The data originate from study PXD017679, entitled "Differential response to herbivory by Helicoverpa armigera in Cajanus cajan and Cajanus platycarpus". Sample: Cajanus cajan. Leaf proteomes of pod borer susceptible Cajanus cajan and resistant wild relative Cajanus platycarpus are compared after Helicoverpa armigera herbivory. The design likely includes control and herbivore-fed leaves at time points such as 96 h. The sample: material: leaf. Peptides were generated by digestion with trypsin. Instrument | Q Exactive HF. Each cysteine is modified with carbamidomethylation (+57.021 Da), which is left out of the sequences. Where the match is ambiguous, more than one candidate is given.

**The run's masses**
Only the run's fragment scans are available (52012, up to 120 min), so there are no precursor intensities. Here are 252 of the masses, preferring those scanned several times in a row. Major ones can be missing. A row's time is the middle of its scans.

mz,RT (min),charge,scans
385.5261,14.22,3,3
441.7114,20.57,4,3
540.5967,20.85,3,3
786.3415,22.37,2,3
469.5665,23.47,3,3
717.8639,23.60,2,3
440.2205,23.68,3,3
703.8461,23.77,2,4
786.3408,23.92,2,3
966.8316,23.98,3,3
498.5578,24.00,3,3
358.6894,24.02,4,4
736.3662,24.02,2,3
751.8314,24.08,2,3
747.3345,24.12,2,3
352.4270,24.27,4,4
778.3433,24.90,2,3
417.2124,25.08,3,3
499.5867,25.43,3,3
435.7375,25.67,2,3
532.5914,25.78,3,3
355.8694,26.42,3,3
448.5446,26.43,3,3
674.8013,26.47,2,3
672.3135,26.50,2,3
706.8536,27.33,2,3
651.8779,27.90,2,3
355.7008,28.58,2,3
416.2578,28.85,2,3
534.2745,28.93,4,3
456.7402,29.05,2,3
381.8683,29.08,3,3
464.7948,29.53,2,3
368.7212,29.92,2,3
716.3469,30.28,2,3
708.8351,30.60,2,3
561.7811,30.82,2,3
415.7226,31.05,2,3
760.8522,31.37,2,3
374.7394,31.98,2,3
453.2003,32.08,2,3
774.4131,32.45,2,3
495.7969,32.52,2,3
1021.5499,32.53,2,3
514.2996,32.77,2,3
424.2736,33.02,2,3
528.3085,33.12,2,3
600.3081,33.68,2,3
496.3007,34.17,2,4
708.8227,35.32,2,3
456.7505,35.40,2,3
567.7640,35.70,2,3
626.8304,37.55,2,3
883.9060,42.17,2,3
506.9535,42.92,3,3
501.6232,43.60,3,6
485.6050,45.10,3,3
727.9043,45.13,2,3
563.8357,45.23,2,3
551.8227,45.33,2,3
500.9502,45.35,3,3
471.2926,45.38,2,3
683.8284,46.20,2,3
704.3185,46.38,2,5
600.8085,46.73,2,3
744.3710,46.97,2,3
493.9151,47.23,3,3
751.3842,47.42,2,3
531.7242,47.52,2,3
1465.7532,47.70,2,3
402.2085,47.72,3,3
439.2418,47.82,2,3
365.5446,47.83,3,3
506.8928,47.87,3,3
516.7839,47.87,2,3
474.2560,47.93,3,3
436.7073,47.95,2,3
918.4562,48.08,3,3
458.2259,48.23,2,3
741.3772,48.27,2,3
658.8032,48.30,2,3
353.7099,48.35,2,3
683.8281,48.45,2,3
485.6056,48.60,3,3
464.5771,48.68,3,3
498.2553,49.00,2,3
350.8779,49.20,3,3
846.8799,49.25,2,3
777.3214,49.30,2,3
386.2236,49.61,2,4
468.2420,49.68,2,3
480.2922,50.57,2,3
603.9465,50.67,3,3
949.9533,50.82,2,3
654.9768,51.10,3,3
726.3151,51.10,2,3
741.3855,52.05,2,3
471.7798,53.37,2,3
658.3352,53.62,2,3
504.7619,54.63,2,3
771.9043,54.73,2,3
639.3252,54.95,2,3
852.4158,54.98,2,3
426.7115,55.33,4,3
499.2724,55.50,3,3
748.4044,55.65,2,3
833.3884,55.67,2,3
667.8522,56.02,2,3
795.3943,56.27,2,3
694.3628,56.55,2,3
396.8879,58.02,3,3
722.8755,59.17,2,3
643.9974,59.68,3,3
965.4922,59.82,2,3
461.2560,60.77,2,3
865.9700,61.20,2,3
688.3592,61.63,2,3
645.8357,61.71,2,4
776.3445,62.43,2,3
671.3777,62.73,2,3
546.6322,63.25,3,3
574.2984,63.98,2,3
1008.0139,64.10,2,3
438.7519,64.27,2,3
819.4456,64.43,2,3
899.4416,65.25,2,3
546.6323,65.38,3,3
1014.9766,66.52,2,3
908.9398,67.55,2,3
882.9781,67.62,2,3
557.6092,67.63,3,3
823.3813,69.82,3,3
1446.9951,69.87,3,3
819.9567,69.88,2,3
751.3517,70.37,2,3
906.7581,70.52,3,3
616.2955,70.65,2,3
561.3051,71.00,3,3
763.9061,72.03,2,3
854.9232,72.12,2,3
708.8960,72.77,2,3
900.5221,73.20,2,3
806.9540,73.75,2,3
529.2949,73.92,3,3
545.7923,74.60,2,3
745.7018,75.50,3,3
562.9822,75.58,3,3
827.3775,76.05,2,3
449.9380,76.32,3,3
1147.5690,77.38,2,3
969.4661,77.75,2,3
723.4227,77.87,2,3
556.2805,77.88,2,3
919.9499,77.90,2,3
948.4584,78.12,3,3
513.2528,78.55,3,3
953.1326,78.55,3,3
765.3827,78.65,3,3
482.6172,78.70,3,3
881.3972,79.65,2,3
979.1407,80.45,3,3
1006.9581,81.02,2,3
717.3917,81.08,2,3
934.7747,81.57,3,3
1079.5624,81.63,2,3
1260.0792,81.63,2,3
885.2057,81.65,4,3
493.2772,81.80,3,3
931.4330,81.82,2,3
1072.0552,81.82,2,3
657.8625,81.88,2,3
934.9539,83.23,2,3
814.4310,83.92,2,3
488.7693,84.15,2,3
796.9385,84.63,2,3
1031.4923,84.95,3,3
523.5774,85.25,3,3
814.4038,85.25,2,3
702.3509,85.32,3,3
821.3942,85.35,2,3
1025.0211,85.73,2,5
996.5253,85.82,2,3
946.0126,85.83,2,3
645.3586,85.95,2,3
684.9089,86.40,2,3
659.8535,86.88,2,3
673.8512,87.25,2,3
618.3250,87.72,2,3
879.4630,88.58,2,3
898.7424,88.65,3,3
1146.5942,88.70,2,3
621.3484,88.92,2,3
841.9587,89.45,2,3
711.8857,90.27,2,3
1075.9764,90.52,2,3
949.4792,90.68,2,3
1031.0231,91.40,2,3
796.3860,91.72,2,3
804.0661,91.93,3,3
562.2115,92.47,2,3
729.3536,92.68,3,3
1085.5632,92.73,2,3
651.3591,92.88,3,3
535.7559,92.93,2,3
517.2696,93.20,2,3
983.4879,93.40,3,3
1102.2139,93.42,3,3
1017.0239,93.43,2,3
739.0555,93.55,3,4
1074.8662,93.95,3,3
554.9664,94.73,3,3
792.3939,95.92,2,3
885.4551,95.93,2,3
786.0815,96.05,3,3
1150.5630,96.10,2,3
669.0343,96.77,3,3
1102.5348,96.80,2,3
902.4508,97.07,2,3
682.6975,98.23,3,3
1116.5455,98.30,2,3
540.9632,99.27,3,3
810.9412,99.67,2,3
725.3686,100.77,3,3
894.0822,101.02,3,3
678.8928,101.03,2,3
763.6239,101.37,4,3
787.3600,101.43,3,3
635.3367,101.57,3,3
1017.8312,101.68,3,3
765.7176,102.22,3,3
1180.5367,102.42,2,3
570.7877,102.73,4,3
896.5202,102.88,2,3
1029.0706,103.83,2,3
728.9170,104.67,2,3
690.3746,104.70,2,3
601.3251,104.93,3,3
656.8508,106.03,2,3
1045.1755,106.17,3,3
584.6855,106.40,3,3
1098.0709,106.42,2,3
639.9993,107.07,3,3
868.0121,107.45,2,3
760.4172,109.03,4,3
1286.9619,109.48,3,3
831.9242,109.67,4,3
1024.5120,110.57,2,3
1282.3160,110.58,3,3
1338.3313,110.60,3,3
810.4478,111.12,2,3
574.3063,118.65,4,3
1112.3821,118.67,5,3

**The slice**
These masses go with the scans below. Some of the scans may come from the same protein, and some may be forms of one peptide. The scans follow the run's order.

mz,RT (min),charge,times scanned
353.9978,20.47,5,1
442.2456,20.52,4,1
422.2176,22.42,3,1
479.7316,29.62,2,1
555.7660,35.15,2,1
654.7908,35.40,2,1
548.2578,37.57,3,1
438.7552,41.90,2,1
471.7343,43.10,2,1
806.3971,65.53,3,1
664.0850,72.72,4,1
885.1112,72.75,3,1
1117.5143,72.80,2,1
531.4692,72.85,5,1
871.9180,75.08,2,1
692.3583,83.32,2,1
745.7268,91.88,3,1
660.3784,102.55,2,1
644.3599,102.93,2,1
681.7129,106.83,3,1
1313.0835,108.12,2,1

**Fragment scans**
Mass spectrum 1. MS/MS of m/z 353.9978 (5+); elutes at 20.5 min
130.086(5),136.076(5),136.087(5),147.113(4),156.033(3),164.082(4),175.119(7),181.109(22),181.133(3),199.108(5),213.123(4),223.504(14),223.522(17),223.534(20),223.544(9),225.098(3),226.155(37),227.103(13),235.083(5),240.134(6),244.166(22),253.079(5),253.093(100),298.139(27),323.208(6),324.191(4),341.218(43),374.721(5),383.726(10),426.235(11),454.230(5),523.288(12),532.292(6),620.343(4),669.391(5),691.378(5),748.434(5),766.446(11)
ID: HDPKPKPEAPAEKPPK
Confidence: highly likely
Fragment assignments:
| m/z | ion |
|---|---|
| 253.093 | b(2) |
| 341.218 | y(3) |
| 226.155 | y(2)-H2O |
| 298.139 | int PEA |
| 244.166 | y(2) |
| 227.103 | int PE |
| 523.288 | y(10)-H2O^2 |
| 766.446 | y(7) |
| 426.235 | int KPEA |
| 383.726 | y(7)^2 |
| 532.292 | y(10)^2 |
| 240.134 | int APA |
| 323.208 | y(3)-H2O |
| 130.086 | y(1)-NH3 |
| 669.391 | y(6) |
| 235.083 | b(2)-H2O |
| 748.434 | y(7)-H2O |
| 199.108 | int PE-CO |
| 374.721 | y(7)-H2O^2 |
| 620.343 | int PKPEAP |
| 147.113 | y(1) |
| 324.191 | y(3)-NH3 |
| 225.098 | a(2) |

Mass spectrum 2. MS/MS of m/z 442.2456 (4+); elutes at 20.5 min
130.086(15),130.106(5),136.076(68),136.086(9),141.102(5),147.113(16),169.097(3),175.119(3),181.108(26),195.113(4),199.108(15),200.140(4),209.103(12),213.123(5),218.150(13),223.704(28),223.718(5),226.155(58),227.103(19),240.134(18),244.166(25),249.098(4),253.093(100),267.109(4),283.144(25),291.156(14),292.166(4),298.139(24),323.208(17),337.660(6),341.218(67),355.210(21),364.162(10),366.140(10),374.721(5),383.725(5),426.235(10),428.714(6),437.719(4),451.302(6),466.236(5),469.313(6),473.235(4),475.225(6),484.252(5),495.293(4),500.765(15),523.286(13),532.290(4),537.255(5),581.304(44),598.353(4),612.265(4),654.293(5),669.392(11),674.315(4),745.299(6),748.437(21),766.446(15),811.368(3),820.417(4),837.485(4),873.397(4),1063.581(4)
The same neutral mass as scan 1, in a different charge state and at about the same time. Recurring here: scan 1's b(2), y(1), y(2), y(3), y(6), y(7), y(7)^2 and y(10)^2.
ID: HDPKPKPEAPAEKPPK
Confidence: almost certain
Fragment assignments:
| m/z | ion |
|---|---|
| 253.093 | b(2) |
| 341.218 | y(3) |
| 226.155 | y(2)-H2O |
| 244.166 | y(2) |
| 298.139 | int PEA |
| 748.437 | y(7)-H2O |
| 240.134 | int APA |
| 323.208 | y(3)-H2O |
| 147.113 | y(1) |
| 766.446 | y(7) |
| 500.765 | b(9)^2 |
| 130.086 | y(1)-NH3 |
| 523.286 | y(10)-H2O^2 |
| 669.392 | y(6) |
| 426.235 | int KPEA |
| 451.302 | y(4)-H2O |
| 469.313 | y(4) |
| 383.725 | y(7)^2 |
| 374.721 | y(7)-H2O^2 |
| 837.485 | y(8) |
| 532.290 | y(10)^2 |
| 1063.581 | y(10) |
| 598.353 | y(5) |

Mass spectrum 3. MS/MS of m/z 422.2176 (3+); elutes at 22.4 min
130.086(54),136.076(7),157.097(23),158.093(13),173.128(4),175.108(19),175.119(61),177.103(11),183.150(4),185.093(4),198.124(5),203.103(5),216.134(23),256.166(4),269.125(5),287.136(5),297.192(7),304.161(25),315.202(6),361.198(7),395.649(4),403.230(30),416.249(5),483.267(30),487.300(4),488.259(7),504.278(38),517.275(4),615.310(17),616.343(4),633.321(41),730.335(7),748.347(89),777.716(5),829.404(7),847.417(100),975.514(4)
ID: TTSKVDETVER
Confidence: almost certain
Fragment assignments:
| m/z | ion |
|---|---|
| 847.417 | y(7) |
| 748.347 | y(6) |
| 175.119 | y(1) |
| 633.321 | y(5) |
| 504.278 | y(4) |
| 403.230 | y(3) |
| 304.161 | y(2) |
| 216.134 | int SK |
| 175.108 | a(2) |
| 158.093 | y(1)-NH3 |
| 488.259 | y(8)^2 |
| 829.404 | y(7)-H2O |
| 297.192 | int SKV-H2O |
| 730.335 | y(6)-H2O |
| 315.202 | int SKV |
| 416.249 | int TSKV |
| 203.103 | b(2) |
| 198.124 | int SK-H2O |
| 287.136 | y(2)-NH3 |
| 975.514 | y(8) |
| 185.093 | b(2)-H2O |

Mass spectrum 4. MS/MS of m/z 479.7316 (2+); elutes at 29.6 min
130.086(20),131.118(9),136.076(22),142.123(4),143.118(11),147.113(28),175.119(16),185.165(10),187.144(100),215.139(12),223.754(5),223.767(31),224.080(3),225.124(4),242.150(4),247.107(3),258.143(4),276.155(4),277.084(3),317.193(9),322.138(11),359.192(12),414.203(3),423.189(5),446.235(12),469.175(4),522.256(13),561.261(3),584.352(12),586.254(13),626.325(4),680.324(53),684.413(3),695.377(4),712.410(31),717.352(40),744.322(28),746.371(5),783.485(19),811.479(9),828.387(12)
ID: TLSAYM(ox)EK
Confidence: almost certain
Fragment assignments:
| m/z | ion |
|---|---|
| 187.144 | a(2) |
| 680.324 | y(6)-CH4SO |
| 744.322 | y(6) |
| 147.113 | y(1) |
| 136.076 | imm Y |
| 130.086 | y(1)-NH3 |
| 586.254 | y(4) |
| 522.256 | y(4)-CH4SO |
| 215.139 | b(2) |
| 359.192 | y(3)-CH4SO |
| 322.138 | int SAY |
| 423.189 | y(3) |
| 276.155 | y(2) |
| 469.175 | int SAYM(ox) |
| 258.143 | y(2)-H2O |

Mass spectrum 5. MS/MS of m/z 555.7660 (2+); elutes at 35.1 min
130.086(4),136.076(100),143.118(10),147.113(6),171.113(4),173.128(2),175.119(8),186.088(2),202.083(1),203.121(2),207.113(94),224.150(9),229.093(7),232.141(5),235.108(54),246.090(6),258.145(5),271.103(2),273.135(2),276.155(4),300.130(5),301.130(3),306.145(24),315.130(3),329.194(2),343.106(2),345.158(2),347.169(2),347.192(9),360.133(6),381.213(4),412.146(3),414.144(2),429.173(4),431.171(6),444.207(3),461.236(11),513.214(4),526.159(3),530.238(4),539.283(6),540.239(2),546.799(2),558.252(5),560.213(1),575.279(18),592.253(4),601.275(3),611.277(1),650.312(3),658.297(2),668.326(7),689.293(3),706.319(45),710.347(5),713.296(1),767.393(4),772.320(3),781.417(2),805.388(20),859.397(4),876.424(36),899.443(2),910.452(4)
ID: AYAVMNNAEK
Confidence: almost certain
Fragment assignments:
| m/z | ion |
|---|---|
| 136.076 | imm Y |
| 207.113 | a(2) |
| 235.108 | b(2) |
| 706.319 | y(6) |
| 876.424 | y(8) |
| 306.145 | b(3) |
| 805.388 | y(7) |
| 575.279 | y(5) |
| 461.236 | y(4) |
| 143.118 | int AV-CO |
| 347.192 | y(3) |
| 229.093 | int NN |
| 246.090 | int MN |
| 360.133 | int MNN |
| 147.113 | y(1) |
| 431.171 | int MNNA |
| 258.145 | y(2)-H2O |
| 558.252 | y(5)-NH3 |
| 300.130 | int NNA |
| 276.155 | y(2) |
| 171.113 | int AV |
| 859.397 | y(8)-NH3 |
| 130.086 | y(1)-NH3 |
| 429.173 | int NNAE |
| 444.207 | y(4)-NH3 |
| 689.293 | y(6)-NH3 |
| 315.130 | int NAE |
| 186.088 | int NA |
| 345.158 | int VMN |

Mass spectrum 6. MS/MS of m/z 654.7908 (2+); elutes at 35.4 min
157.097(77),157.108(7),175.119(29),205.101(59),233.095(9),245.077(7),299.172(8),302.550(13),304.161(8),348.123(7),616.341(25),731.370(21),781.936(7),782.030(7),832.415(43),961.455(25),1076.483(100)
ID: TMDETDQAIER
Confidence: almost certain
Fragment assignments:
| m/z | ion |
|---|---|
| 1076.483 | y(9) |
| 205.101 | a(2) |
| 832.415 | y(7) |
| 175.119 | y(1) |
| 616.341 | y(5) |
| 961.455 | y(8) |
| 731.370 | y(6) |
| 233.095 | b(2) |
| 304.161 | y(2) |
| 348.123 | b(3) |
| 245.077 | int DE |
| 157.108 | y(1)-H2O |

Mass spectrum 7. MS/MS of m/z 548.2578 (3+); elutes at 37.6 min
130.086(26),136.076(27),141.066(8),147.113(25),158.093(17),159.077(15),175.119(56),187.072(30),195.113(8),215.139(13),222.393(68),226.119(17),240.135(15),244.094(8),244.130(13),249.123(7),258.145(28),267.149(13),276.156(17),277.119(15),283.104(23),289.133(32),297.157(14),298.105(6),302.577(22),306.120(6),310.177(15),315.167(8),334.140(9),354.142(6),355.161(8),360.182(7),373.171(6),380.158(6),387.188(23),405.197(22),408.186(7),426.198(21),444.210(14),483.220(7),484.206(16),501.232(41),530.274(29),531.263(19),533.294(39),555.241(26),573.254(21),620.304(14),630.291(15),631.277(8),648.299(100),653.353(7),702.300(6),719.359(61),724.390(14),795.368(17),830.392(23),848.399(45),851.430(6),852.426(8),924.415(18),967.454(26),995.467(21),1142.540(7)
ID: KGEGEFFEADKEEK
Confidence: almost certain
Fragment assignments:
| m/z | ion |
|---|---|
| 648.299 | b(6) |
| 719.359 | y(6) |
| 848.399 | y(7) |
| 501.232 | b(5) |
| 533.294 | y(4) |
| 187.072 | int GE |
| 258.145 | y(2)-H2O |
| 130.086 | y(1)-NH3 |
| 147.113 | y(1) |
| 830.392 | y(7)-H2O |
| 387.188 | y(3)-H2O |
| 405.197 | y(3) |
| 995.467 | y(8) |
| 924.415 | b(8) |
| 276.156 | y(2) |
| 795.368 | b(7) |
| 484.206 | b(5)-NH3 |
| 277.119 | int EF |
| 630.291 | b(6)-H2O |
| 159.077 | int GE-CO |
| 620.304 | a(6) |
| 444.210 | int EADK |
| 297.157 | b(3)-H2O |
| 267.149 | y(4)^2 |
| 244.130 | int DK |
| 334.140 | int GEF |
| 315.167 | b(3) |
| 244.094 | int GEG |
| 355.161 | b(4)-NH3 |
| 631.277 | b(6)-NH3 |
| 360.182 | y(6)^2 |
| 483.220 | b(5)-H2O |
| 1142.540 | y(9) |
| 249.123 | int EF-CO |
| 373.171 | int DKE |

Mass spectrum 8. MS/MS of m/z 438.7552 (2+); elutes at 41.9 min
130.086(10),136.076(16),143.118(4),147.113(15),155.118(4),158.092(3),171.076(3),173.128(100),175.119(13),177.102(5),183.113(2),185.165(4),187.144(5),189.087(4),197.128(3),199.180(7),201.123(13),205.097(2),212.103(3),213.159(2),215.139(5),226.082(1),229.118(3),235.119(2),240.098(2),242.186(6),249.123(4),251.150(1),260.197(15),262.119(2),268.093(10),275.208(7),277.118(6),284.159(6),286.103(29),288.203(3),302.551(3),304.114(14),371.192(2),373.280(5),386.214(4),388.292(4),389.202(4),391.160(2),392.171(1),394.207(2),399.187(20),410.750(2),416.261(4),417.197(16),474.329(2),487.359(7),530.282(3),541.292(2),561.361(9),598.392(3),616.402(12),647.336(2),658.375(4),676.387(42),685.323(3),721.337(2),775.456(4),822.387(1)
ID: TVDSTLIK
Confidence: almost certain
Fragment assignments:
| m/z | ion |
|---|---|
| 173.128 | a(2) |
| 676.387 | y(6) |
| 286.103 | int DST-H2O |
| 417.197 | int DSTL |
| 260.197 | y(2) |
| 147.113 | y(1) |
| 304.114 | int DST |
| 201.123 | b(2) |
| 130.086 | y(1)-NH3 |
| 561.361 | y(5) |
| 242.186 | y(2)-H2O |
| 373.280 | y(3) |
| 187.144 | int TL-CO |
| 215.139 | int TL |
| 658.375 | y(6)-H2O |
| 189.087 | int ST |
| 775.456 | y(7) |
| 171.076 | int ST-H2O |
| 197.128 | int TL-H2O |
| 183.113 | b(2)-H2O |
| 474.329 | y(4) |

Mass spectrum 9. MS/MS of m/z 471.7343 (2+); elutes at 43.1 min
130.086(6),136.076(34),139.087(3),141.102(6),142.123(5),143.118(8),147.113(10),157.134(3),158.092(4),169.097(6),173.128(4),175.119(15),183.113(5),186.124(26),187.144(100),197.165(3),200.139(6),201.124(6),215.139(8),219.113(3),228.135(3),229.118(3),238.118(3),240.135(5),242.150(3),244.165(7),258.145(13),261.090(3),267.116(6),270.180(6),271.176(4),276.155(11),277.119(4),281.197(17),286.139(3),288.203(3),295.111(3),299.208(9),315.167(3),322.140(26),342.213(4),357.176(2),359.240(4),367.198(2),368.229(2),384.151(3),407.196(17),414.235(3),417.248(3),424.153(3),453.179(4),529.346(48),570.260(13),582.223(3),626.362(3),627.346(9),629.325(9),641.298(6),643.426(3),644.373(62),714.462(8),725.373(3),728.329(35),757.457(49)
Against scan 4, this peptide measures about 15.99 Da lighter. The peaks in common include that scan's b(2), y(1) and y(2). Moved by the same mass: scan 4's y(3) to 407.196, y(4) to 570.260, y(6) to 728.329.
ID: TLSAYMEK
Confidence: almost certain
Fragment assignments:
| m/z | ion |
|---|---|
| 187.144 | a(2) |
| 728.329 | y(6) |
| 136.076 | imm Y |
| 322.140 | int SAY |
| 407.196 | y(3) |
| 258.145 | y(2)-H2O |
| 570.260 | y(4) |
| 276.155 | y(2) |
| 147.113 | y(1) |
| 215.139 | b(2) |
| 130.086 | y(1)-NH3 |
| 641.298 | y(5) |
| 277.119 | y(4)-NH3^2 |
| 453.179 | int SAYM |
| 424.153 | int YME |

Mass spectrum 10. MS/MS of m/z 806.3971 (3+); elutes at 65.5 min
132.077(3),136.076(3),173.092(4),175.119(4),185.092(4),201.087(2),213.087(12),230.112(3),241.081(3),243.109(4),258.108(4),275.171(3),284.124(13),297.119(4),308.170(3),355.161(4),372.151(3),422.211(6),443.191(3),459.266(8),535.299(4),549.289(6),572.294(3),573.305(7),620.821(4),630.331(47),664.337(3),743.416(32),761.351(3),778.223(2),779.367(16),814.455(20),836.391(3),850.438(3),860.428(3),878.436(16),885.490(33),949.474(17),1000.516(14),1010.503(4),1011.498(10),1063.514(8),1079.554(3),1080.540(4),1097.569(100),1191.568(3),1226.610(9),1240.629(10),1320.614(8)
ID: LGHNLEDVANQEPDAALGNGGLGR
Confidence: almost certain
Fragment assignments:
| m/z | ion |
|---|---|
| 1097.569 | y(12) |
| 630.331 | y(7) |
| 885.490 | y(10) |
| 743.416 | y(8) |
| 814.455 | y(9) |
| 949.474 | b(9) |
| 878.436 | b(8) |
| 779.367 | b(7) |
| 1000.516 | y(11) |
| 284.124 | int PDA |
| 213.087 | int PD |
| 1226.610 | y(13) |
| 1063.514 | b(10) |
| 459.266 | y(5) |
| 1320.614 | b(12) |
| 573.305 | y(6) |
| 549.289 | y(12)^2 |
| 422.211 | b(4) |
| 1080.540 | y(12)-NH3 |
| 355.161 | int QEP |
| 175.119 | y(1) |
| 243.109 | int NQ |
| 535.299 | b(5) |
| 258.108 | int QE |
| 185.092 | int PD-CO |
| 860.428 | b(8)-H2O |
| 1191.568 | b(11) |
| 850.438 | a(8) |
| 372.151 | int NQE |
| 761.351 | b(7)-H2O |
| 308.170 | b(3) |
| 1079.554 | y(12)-H2O |
| 443.191 | int ANQE |
| 664.337 | b(6) |
| 230.112 | int QE-CO |

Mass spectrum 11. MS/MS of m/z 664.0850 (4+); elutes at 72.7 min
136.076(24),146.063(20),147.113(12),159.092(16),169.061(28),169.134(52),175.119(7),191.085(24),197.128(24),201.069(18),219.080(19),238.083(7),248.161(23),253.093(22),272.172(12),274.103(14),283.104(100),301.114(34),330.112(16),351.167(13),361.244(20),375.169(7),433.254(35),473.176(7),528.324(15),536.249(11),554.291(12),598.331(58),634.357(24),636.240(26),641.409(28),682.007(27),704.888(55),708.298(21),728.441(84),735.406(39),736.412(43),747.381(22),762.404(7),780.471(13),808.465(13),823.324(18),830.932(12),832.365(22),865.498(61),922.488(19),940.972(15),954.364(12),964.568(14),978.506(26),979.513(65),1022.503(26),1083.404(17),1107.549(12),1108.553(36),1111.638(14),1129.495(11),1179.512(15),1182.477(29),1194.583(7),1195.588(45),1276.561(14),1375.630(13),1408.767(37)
ID: EGNLPVYGYHDPEAFVHSIQKPR
Confidence: almost certain
Fragment assignments:
| m/z | ion |
|---|---|
| 283.104 | b(3)-H2O |
| 728.441 | y(6) |
| 865.498 | y(7) |
| 704.888 | y(12)^2 |
| 169.134 | int PV-CO |
| 1408.767 | y(12) |
| 433.254 | y(7)^2 |
| 301.114 | b(3) |
| 641.409 | y(5) |
| 169.061 | b(2)-H2O |
| 682.007 | y(17)^3 |
| 1022.503 | y(17)^2 |
| 197.128 | int PV |
| 136.076 | imm Y |
| 253.093 | int HD |
| 747.381 | y(19)^3 |
| 528.324 | y(4) |
| 940.972 | y(16)^2 |
| 1111.638 | y(9) |
| 964.568 | y(8) |
| 272.172 | y(2) |
| 830.932 | y(14)^2 |
| 554.291 | y(14)^3 |
| 175.119 | y(1) |
| 473.176 | int GYHD |
| 762.404 | y(13)^2 |

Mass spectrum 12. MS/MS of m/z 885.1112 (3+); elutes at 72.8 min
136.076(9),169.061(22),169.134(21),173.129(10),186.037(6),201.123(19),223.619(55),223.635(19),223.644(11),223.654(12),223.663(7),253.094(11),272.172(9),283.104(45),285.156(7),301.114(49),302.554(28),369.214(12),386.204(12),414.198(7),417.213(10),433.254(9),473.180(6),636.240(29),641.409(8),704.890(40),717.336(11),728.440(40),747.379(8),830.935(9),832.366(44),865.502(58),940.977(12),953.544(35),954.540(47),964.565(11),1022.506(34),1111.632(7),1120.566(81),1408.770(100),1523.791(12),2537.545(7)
The same neutral mass as scan 11, at another charge and at about the same time. Shared peaks include that scan's y(7)^2, y(8), y(9), y(12), y(12)^2, y(14)^2, y(16)^2 and y(17)^2.
ID: EGNLPVYGYHDPEAFVHSIQKPR
Confidence: almost certain
Fragment assignments:
| m/z | ion |
|---|---|
| 1408.770 | y(12) |
| 1120.566 | y(19)^2 |
| 865.502 | y(7) |
| 301.114 | b(3) |
| 283.104 | b(3)-H2O |
| 704.890 | y(12)^2 |
| 728.440 | y(6) |
| 1022.506 | y(17)^2 |
| 169.061 | b(2)-H2O |
| 201.123 | int SI |
| 1523.791 | y(13) |
| 940.977 | y(16)^2 |
| 386.204 | a(4) |
| 717.336 | int PVYGYH |
| 253.094 | int HD |
| 964.565 | y(8) |
| 173.129 | int SI-CO |
| 417.213 | int PVYG |
| 433.254 | y(7)^2 |
| 830.935 | y(14)^2 |
| 136.076 | imm Y |
| 272.172 | y(2) |
| 641.409 | y(5) |
| 1111.632 | y(9) |
| 285.156 | int GNL |
| 414.198 | b(4) |
| 473.180 | int GYHD |

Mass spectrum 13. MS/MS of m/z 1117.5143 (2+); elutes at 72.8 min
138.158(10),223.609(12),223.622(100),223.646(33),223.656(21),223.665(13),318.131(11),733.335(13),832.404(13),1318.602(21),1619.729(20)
ID: TDTPTVDSVEEIDVDDNEIK
Confidence: highly likely
Fragment assignments:
| m/z | ion |
|---|---|
| 1318.602 | y(11) |
| 1619.729 | y(14) |
| 832.404 | y(7) |
| 733.335 | y(6) |
| 318.131 | b(3) |

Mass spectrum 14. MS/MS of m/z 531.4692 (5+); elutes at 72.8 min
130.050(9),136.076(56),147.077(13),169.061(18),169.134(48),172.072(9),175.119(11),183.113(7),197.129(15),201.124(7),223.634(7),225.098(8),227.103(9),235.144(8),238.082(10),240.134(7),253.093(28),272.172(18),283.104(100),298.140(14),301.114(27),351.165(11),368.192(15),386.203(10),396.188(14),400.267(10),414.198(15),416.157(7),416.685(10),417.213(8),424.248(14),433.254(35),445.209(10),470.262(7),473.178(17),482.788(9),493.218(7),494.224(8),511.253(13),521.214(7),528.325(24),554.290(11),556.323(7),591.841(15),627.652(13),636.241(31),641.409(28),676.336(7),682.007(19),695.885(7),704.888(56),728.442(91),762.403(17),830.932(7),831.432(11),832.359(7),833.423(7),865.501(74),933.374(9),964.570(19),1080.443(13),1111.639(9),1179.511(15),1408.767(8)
Same neutral mass as scan 11, in a different charge state and at about the same time. Shared peaks include that scan's y(8), y(9), y(12), y(12)^2, y(13)^2, y(14)^2, y(14)^3 and y(17)^3.
ID: EGNLPVYGYHDPEAFVHSIQKPR
Confidence: almost certain
Fragment assignments:
| m/z | ion |
|---|---|
| 283.104 | b(3)-H2O |
| 728.442 | y(6) |
| 865.501 | y(7) |
| 704.888 | y(12)^2 |
| 136.076 | imm Y |
| 169.134 | int PV-CO |
| 433.254 | y(7)^2 |
| 253.093 | int HD |
| 641.409 | y(5) |
| 301.114 | b(3) |
| 528.325 | y(4) |
| 964.570 | y(8) |
| 682.007 | y(17)^3 |
| 169.061 | b(2)-H2O |
| 272.172 | y(2) |
| 473.178 | int GYHD |
| 762.403 | y(13)^2 |
| 197.129 | int PV |
| 591.841 | y(10)^2 |
| 414.198 | b(4) |
| 424.248 | y(7)-H2O^2 |
| 396.188 | b(4)-H2O |
| 298.140 | int PEA |
| 627.652 | y(16)^3 |
| 511.253 | b(5) |
| 554.290 | y(14)^3 |
| 831.432 | y(14)^2 M+1 |
| 175.119 | y(1) |
| 386.203 | a(4) |
| 445.209 | int PEAF |
| 400.267 | y(3) |
| 172.072 | int GN |
| 227.103 | int PE |
| 482.788 | y(8)^2 |
| 1111.639 | y(9) |
| 1408.767 | y(12) |
| 417.213 | int PVYG |
| 225.098 | int HS |
| 494.224 | b(5)-NH3 |
| 521.214 | int YGYH |
| 830.932 | y(14)^2 |
| 556.323 | y(9)^2 |
| 695.885 | y(12)-H2O^2 |
| 470.262 | y(12)^3 |
| 416.157 | int YHD |
| 201.124 | int SI |
| 183.113 | int SI-H2O |

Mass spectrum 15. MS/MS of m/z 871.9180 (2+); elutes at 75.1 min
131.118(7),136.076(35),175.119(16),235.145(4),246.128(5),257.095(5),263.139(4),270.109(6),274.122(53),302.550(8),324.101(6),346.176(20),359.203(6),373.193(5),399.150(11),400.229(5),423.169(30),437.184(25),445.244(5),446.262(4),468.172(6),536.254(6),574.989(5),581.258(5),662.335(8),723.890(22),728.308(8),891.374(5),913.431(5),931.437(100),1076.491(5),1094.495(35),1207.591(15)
ID: ICYVLYPGDESIEGK
Confidence: almost certain
Fragment assignments:
| m/z | ion |
|---|---|
| 931.437 | y(9) |
| 274.122 | b(2) |
| 136.076 | imm Y |
| 1094.495 | y(10) |
| 423.169 | int CYV |
| 437.184 | b(3) |
| 1207.591 | y(11) |
| 399.150 | int PGDE |
| 662.335 | y(6) |
| 536.254 | b(4) |
| 324.101 | int CY |
| 270.109 | int PGD |
| 913.431 | y(9)-H2O |
| 246.128 | a(2) |
| 1076.491 | y(10)-H2O |
| 235.145 | int YV-CO |
| 446.262 | y(4) |
| 263.139 | int YV |

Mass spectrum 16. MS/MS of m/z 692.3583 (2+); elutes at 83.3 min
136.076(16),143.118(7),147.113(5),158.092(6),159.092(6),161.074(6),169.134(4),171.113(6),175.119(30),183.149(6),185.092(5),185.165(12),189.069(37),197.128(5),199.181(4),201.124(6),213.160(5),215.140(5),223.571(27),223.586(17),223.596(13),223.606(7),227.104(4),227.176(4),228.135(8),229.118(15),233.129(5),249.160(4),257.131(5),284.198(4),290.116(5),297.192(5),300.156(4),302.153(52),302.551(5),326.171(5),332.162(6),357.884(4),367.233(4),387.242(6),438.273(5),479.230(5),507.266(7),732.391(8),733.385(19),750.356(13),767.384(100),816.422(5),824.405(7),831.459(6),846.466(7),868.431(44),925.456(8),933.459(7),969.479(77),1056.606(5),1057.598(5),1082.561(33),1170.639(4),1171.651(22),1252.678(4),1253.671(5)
ID: not identified

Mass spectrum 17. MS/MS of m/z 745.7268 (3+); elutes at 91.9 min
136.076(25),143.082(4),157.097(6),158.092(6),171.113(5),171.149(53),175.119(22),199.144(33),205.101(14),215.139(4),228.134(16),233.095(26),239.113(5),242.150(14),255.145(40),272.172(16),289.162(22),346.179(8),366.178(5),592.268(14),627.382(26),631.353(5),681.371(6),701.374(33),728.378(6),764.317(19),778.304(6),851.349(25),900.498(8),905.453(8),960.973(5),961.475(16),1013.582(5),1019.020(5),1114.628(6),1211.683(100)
ID: VVVQMNDTHPTLCIPELIR
Confidence: highly likely
Fragment assignments:
| m/z | ion |
|---|---|
| 1211.683 | y(10) |
| 171.149 | a(2) |
| 199.144 | b(2) |
| 627.382 | y(5) |
| 175.119 | y(1) |
| 228.134 | int VQ |
| 905.453 | y(15)^2 |
| 900.498 | y(7) |
| 1114.628 | y(9) |
| 158.092 | y(1)-NH3 |
| 1013.582 | y(8) |
| 960.973 | y(16)-NH3^2 |
| 1019.020 | y(17)^2 |
| 239.113 | int TH |
| 215.139 | int TL |

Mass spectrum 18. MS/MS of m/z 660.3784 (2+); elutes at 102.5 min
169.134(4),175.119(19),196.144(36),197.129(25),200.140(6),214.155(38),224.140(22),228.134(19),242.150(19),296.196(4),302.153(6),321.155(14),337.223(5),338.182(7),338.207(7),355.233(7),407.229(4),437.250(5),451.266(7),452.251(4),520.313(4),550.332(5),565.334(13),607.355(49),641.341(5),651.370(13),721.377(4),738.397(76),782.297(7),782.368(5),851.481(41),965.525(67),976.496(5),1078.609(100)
ID: QLLNIMGIVYR
Confidence: almost certain
Fragment assignments:
| m/z | ion |
|---|---|
| 1078.609 | y(9) |
| 738.397 | y(6) |
| 965.525 | y(8) |
| 607.355 | y(5) |
| 851.481 | y(7) |
| 214.155 | a(2) |
| 224.140 | b(2)-H2O |
| 228.134 | int LN |
| 242.150 | b(2) |
| 175.119 | y(1) |
| 321.155 | y(2)-NH3 |
| 651.370 | parent-H2O^2 |
| 565.334 | b(5)-NH3 |
| 338.182 | y(2) |
| 338.207 | b(3)-NH3 |
| 355.233 | b(3) |
| 451.266 | b(4)-H2O |
| 302.153 | int IMG |
| 200.140 | int LN-CO |
| 437.250 | y(3) |
| 550.332 | y(4) |
| 337.223 | b(3)-H2O |
| 452.251 | b(4)-NH3 |
| 721.377 | y(6)-NH3 |

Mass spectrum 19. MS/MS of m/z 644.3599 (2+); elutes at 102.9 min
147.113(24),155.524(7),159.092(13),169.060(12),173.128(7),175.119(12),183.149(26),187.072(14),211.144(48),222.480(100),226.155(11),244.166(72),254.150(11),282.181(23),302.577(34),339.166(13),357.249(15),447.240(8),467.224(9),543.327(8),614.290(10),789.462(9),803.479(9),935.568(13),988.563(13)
ID: EGIGQFLWLPK
Confidence: almost certain
Fragment assignments:
| m/z | ion |
|---|---|
| 244.166 | y(2) |
| 211.144 | int LP |
| 183.149 | int LP-CO |
| 147.113 | y(1) |
| 357.249 | y(3) |
| 187.072 | b(2) |
| 988.563 | y(8) |
| 159.092 | imm W |
| 339.166 | b(4)-H2O |
| 169.060 | b(2)-H2O |
| 226.155 | y(2)-H2O |
| 614.290 | b(6)-H2O |
| 467.224 | b(5)-H2O |
| 803.479 | y(6) |
| 447.240 | int FLW |
| 543.327 | y(4) |

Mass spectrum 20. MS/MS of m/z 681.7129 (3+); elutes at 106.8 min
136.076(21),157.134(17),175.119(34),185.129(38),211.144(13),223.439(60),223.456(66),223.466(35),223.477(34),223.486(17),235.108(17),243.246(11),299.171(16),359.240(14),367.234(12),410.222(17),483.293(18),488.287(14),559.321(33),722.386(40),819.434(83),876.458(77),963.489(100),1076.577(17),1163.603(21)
ID: ALLNAIGNLSLSGPYAEALR
Confidence: almost certain
Fragment assignments:
| m/z | ion |
|---|---|
| 963.489 | y(9) |
| 819.434 | y(7) |
| 876.458 | y(8) |
| 722.386 | y(6) |
| 185.129 | b(2) |
| 175.119 | y(1) |
| 559.321 | y(5) |
| 1163.603 | y(11) |
| 136.076 | imm Y |
| 483.293 | b(5) |
| 157.134 | a(2) |
| 1076.577 | y(10) |
| 410.222 | y(7)^2 |
| 235.108 | int YA |
| 299.171 | int LNA |
| 359.240 | y(3) |
| 488.287 | y(4) |

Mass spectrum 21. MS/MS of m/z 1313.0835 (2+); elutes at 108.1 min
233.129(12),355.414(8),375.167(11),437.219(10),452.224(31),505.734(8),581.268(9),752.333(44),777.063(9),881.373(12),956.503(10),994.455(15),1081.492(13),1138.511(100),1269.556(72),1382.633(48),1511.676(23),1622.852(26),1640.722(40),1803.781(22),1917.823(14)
ID: SGVFGPYNYEELMGSLEGNEGYGR
Confidence: almost certain
Fragment assignments:
| m/z | ion |
|---|---|
| 1138.511 | y(11) |
| 1269.556 | y(12) |
| 1382.633 | y(13) |
| 752.333 | y(7) |
| 1640.722 | y(15) |
| 452.224 | y(4) |
| 1511.676 | y(14) |
| 1803.781 | y(16) |
| 994.455 | y(9) |
| 1917.823 | y(17) |
| 1081.492 | y(10) |
| 881.373 | y(8) |
| 375.167 | int PYN |
| 581.268 | y(5) |

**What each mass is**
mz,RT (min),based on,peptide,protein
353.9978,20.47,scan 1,HDPKPKPEAPAEKPPK,60S ribosomal protein L6 (A0A151QWU6)
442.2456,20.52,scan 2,HDPKPKPEAPAEKPPK,60S ribosomal protein L6 (A0A151QWU6)
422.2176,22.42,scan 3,TTSKVDETVER,"6-phosphogluconate dehydrogenase, decarboxylating (A0A151UB29)"
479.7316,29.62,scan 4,TLSAYM(ox)EK,"6-phosphogluconate dehydrogenase, decarboxylating (A0A151UB29)"
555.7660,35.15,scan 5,AYAVMNNAEK,"Alpha-1,4 glucan phosphorylase (A0A151UAS4)"
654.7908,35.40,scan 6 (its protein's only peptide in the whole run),TMDETDQAIER,Plant SNARE 13 (A0A151SSK8) (rests on one peptide)
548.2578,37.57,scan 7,KGEGEFFEADKEEK,60S ribosomal protein L6 (A0A151QWU6)
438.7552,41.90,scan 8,TVDSTLIK,60S ribosomal protein L6 (A0A151QWU6)
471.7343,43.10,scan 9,TLSAYMEK,"6-phosphogluconate dehydrogenase, decarboxylating (A0A151UB29)"
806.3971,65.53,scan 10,LGHNLEDVANQEPDAALGNGGLGR,"Alpha-1,4 glucan phosphorylase (A0A151UAS4)"
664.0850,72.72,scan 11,EGNLPVYGYHDPEAFVHSIQKPR,"6-phosphogluconate dehydrogenase, decarboxylating (A0A151UB29)"
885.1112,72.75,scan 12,EGNLPVYGYHDPEAFVHSIQKPR,"6-phosphogluconate dehydrogenase, decarboxylating (A0A151UB29)"
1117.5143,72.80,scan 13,TDTPTVDSVEEIDVDDNEIK,"Alpha-1,4 glucan phosphorylase (A0A151UAS4)"
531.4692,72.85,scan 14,EGNLPVYGYHDPEAFVHSIQKPR,"6-phosphogluconate dehydrogenase, decarboxylating (A0A151UB29)"
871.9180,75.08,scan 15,ICYVLYPGDESIEGK,"Alpha-1,4 glucan phosphorylase (A0A151UAS4)"
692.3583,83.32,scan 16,unassigned,-
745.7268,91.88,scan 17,VVVQMNDTHPTLCIPELIR,"Alpha-1,4 glucan phosphorylase (A0A151UAS4)"
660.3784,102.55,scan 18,QLLNIMGIVYR,"Alpha-1,4 glucan phosphorylase (A0A151UAS4)"
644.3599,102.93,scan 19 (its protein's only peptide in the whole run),EGIGQFLWLPK,Kynurenine formamidase (A0A151U7Q4) (rests on one peptide)
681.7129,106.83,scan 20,ALLNAIGNLSLSGPYAEALR,"Alpha-1,4 glucan phosphorylase (A0A151UAS4)"
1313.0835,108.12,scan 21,SGVFGPYNYEELMGSLEGNEGYGR,"Alpha-1,4 glucan phosphorylase (A0A151UAS4)"

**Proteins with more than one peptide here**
- Scans 1, 2, 7 and 8: 3 peptides of 60S ribosomal protein L6 (KK1_044301, A0A151QWU6). These scans cover residues 48-63, 171-184 and 197-204 of its 233 residues.
- Scans 3, 4, 9, 11, 12 and 14: 3 peptides of 6-phosphogluconate dehydrogenase, decarboxylating (KK1_020723, A0A151UB29). These scans cover residues 41-51, 55-77 and 95-102 of its 131 residues.
- Scans 5, 10, 13, 15, 17, 18, 20 and 21: 8 peptides of Alpha-1,4 glucan phosphorylase (KK1_020666, A0A151UAS4). These scans cover residues 151-170, 172-195, 324-348, 387-405, 507-526, 694-704 and 867-890 of its 956 residues.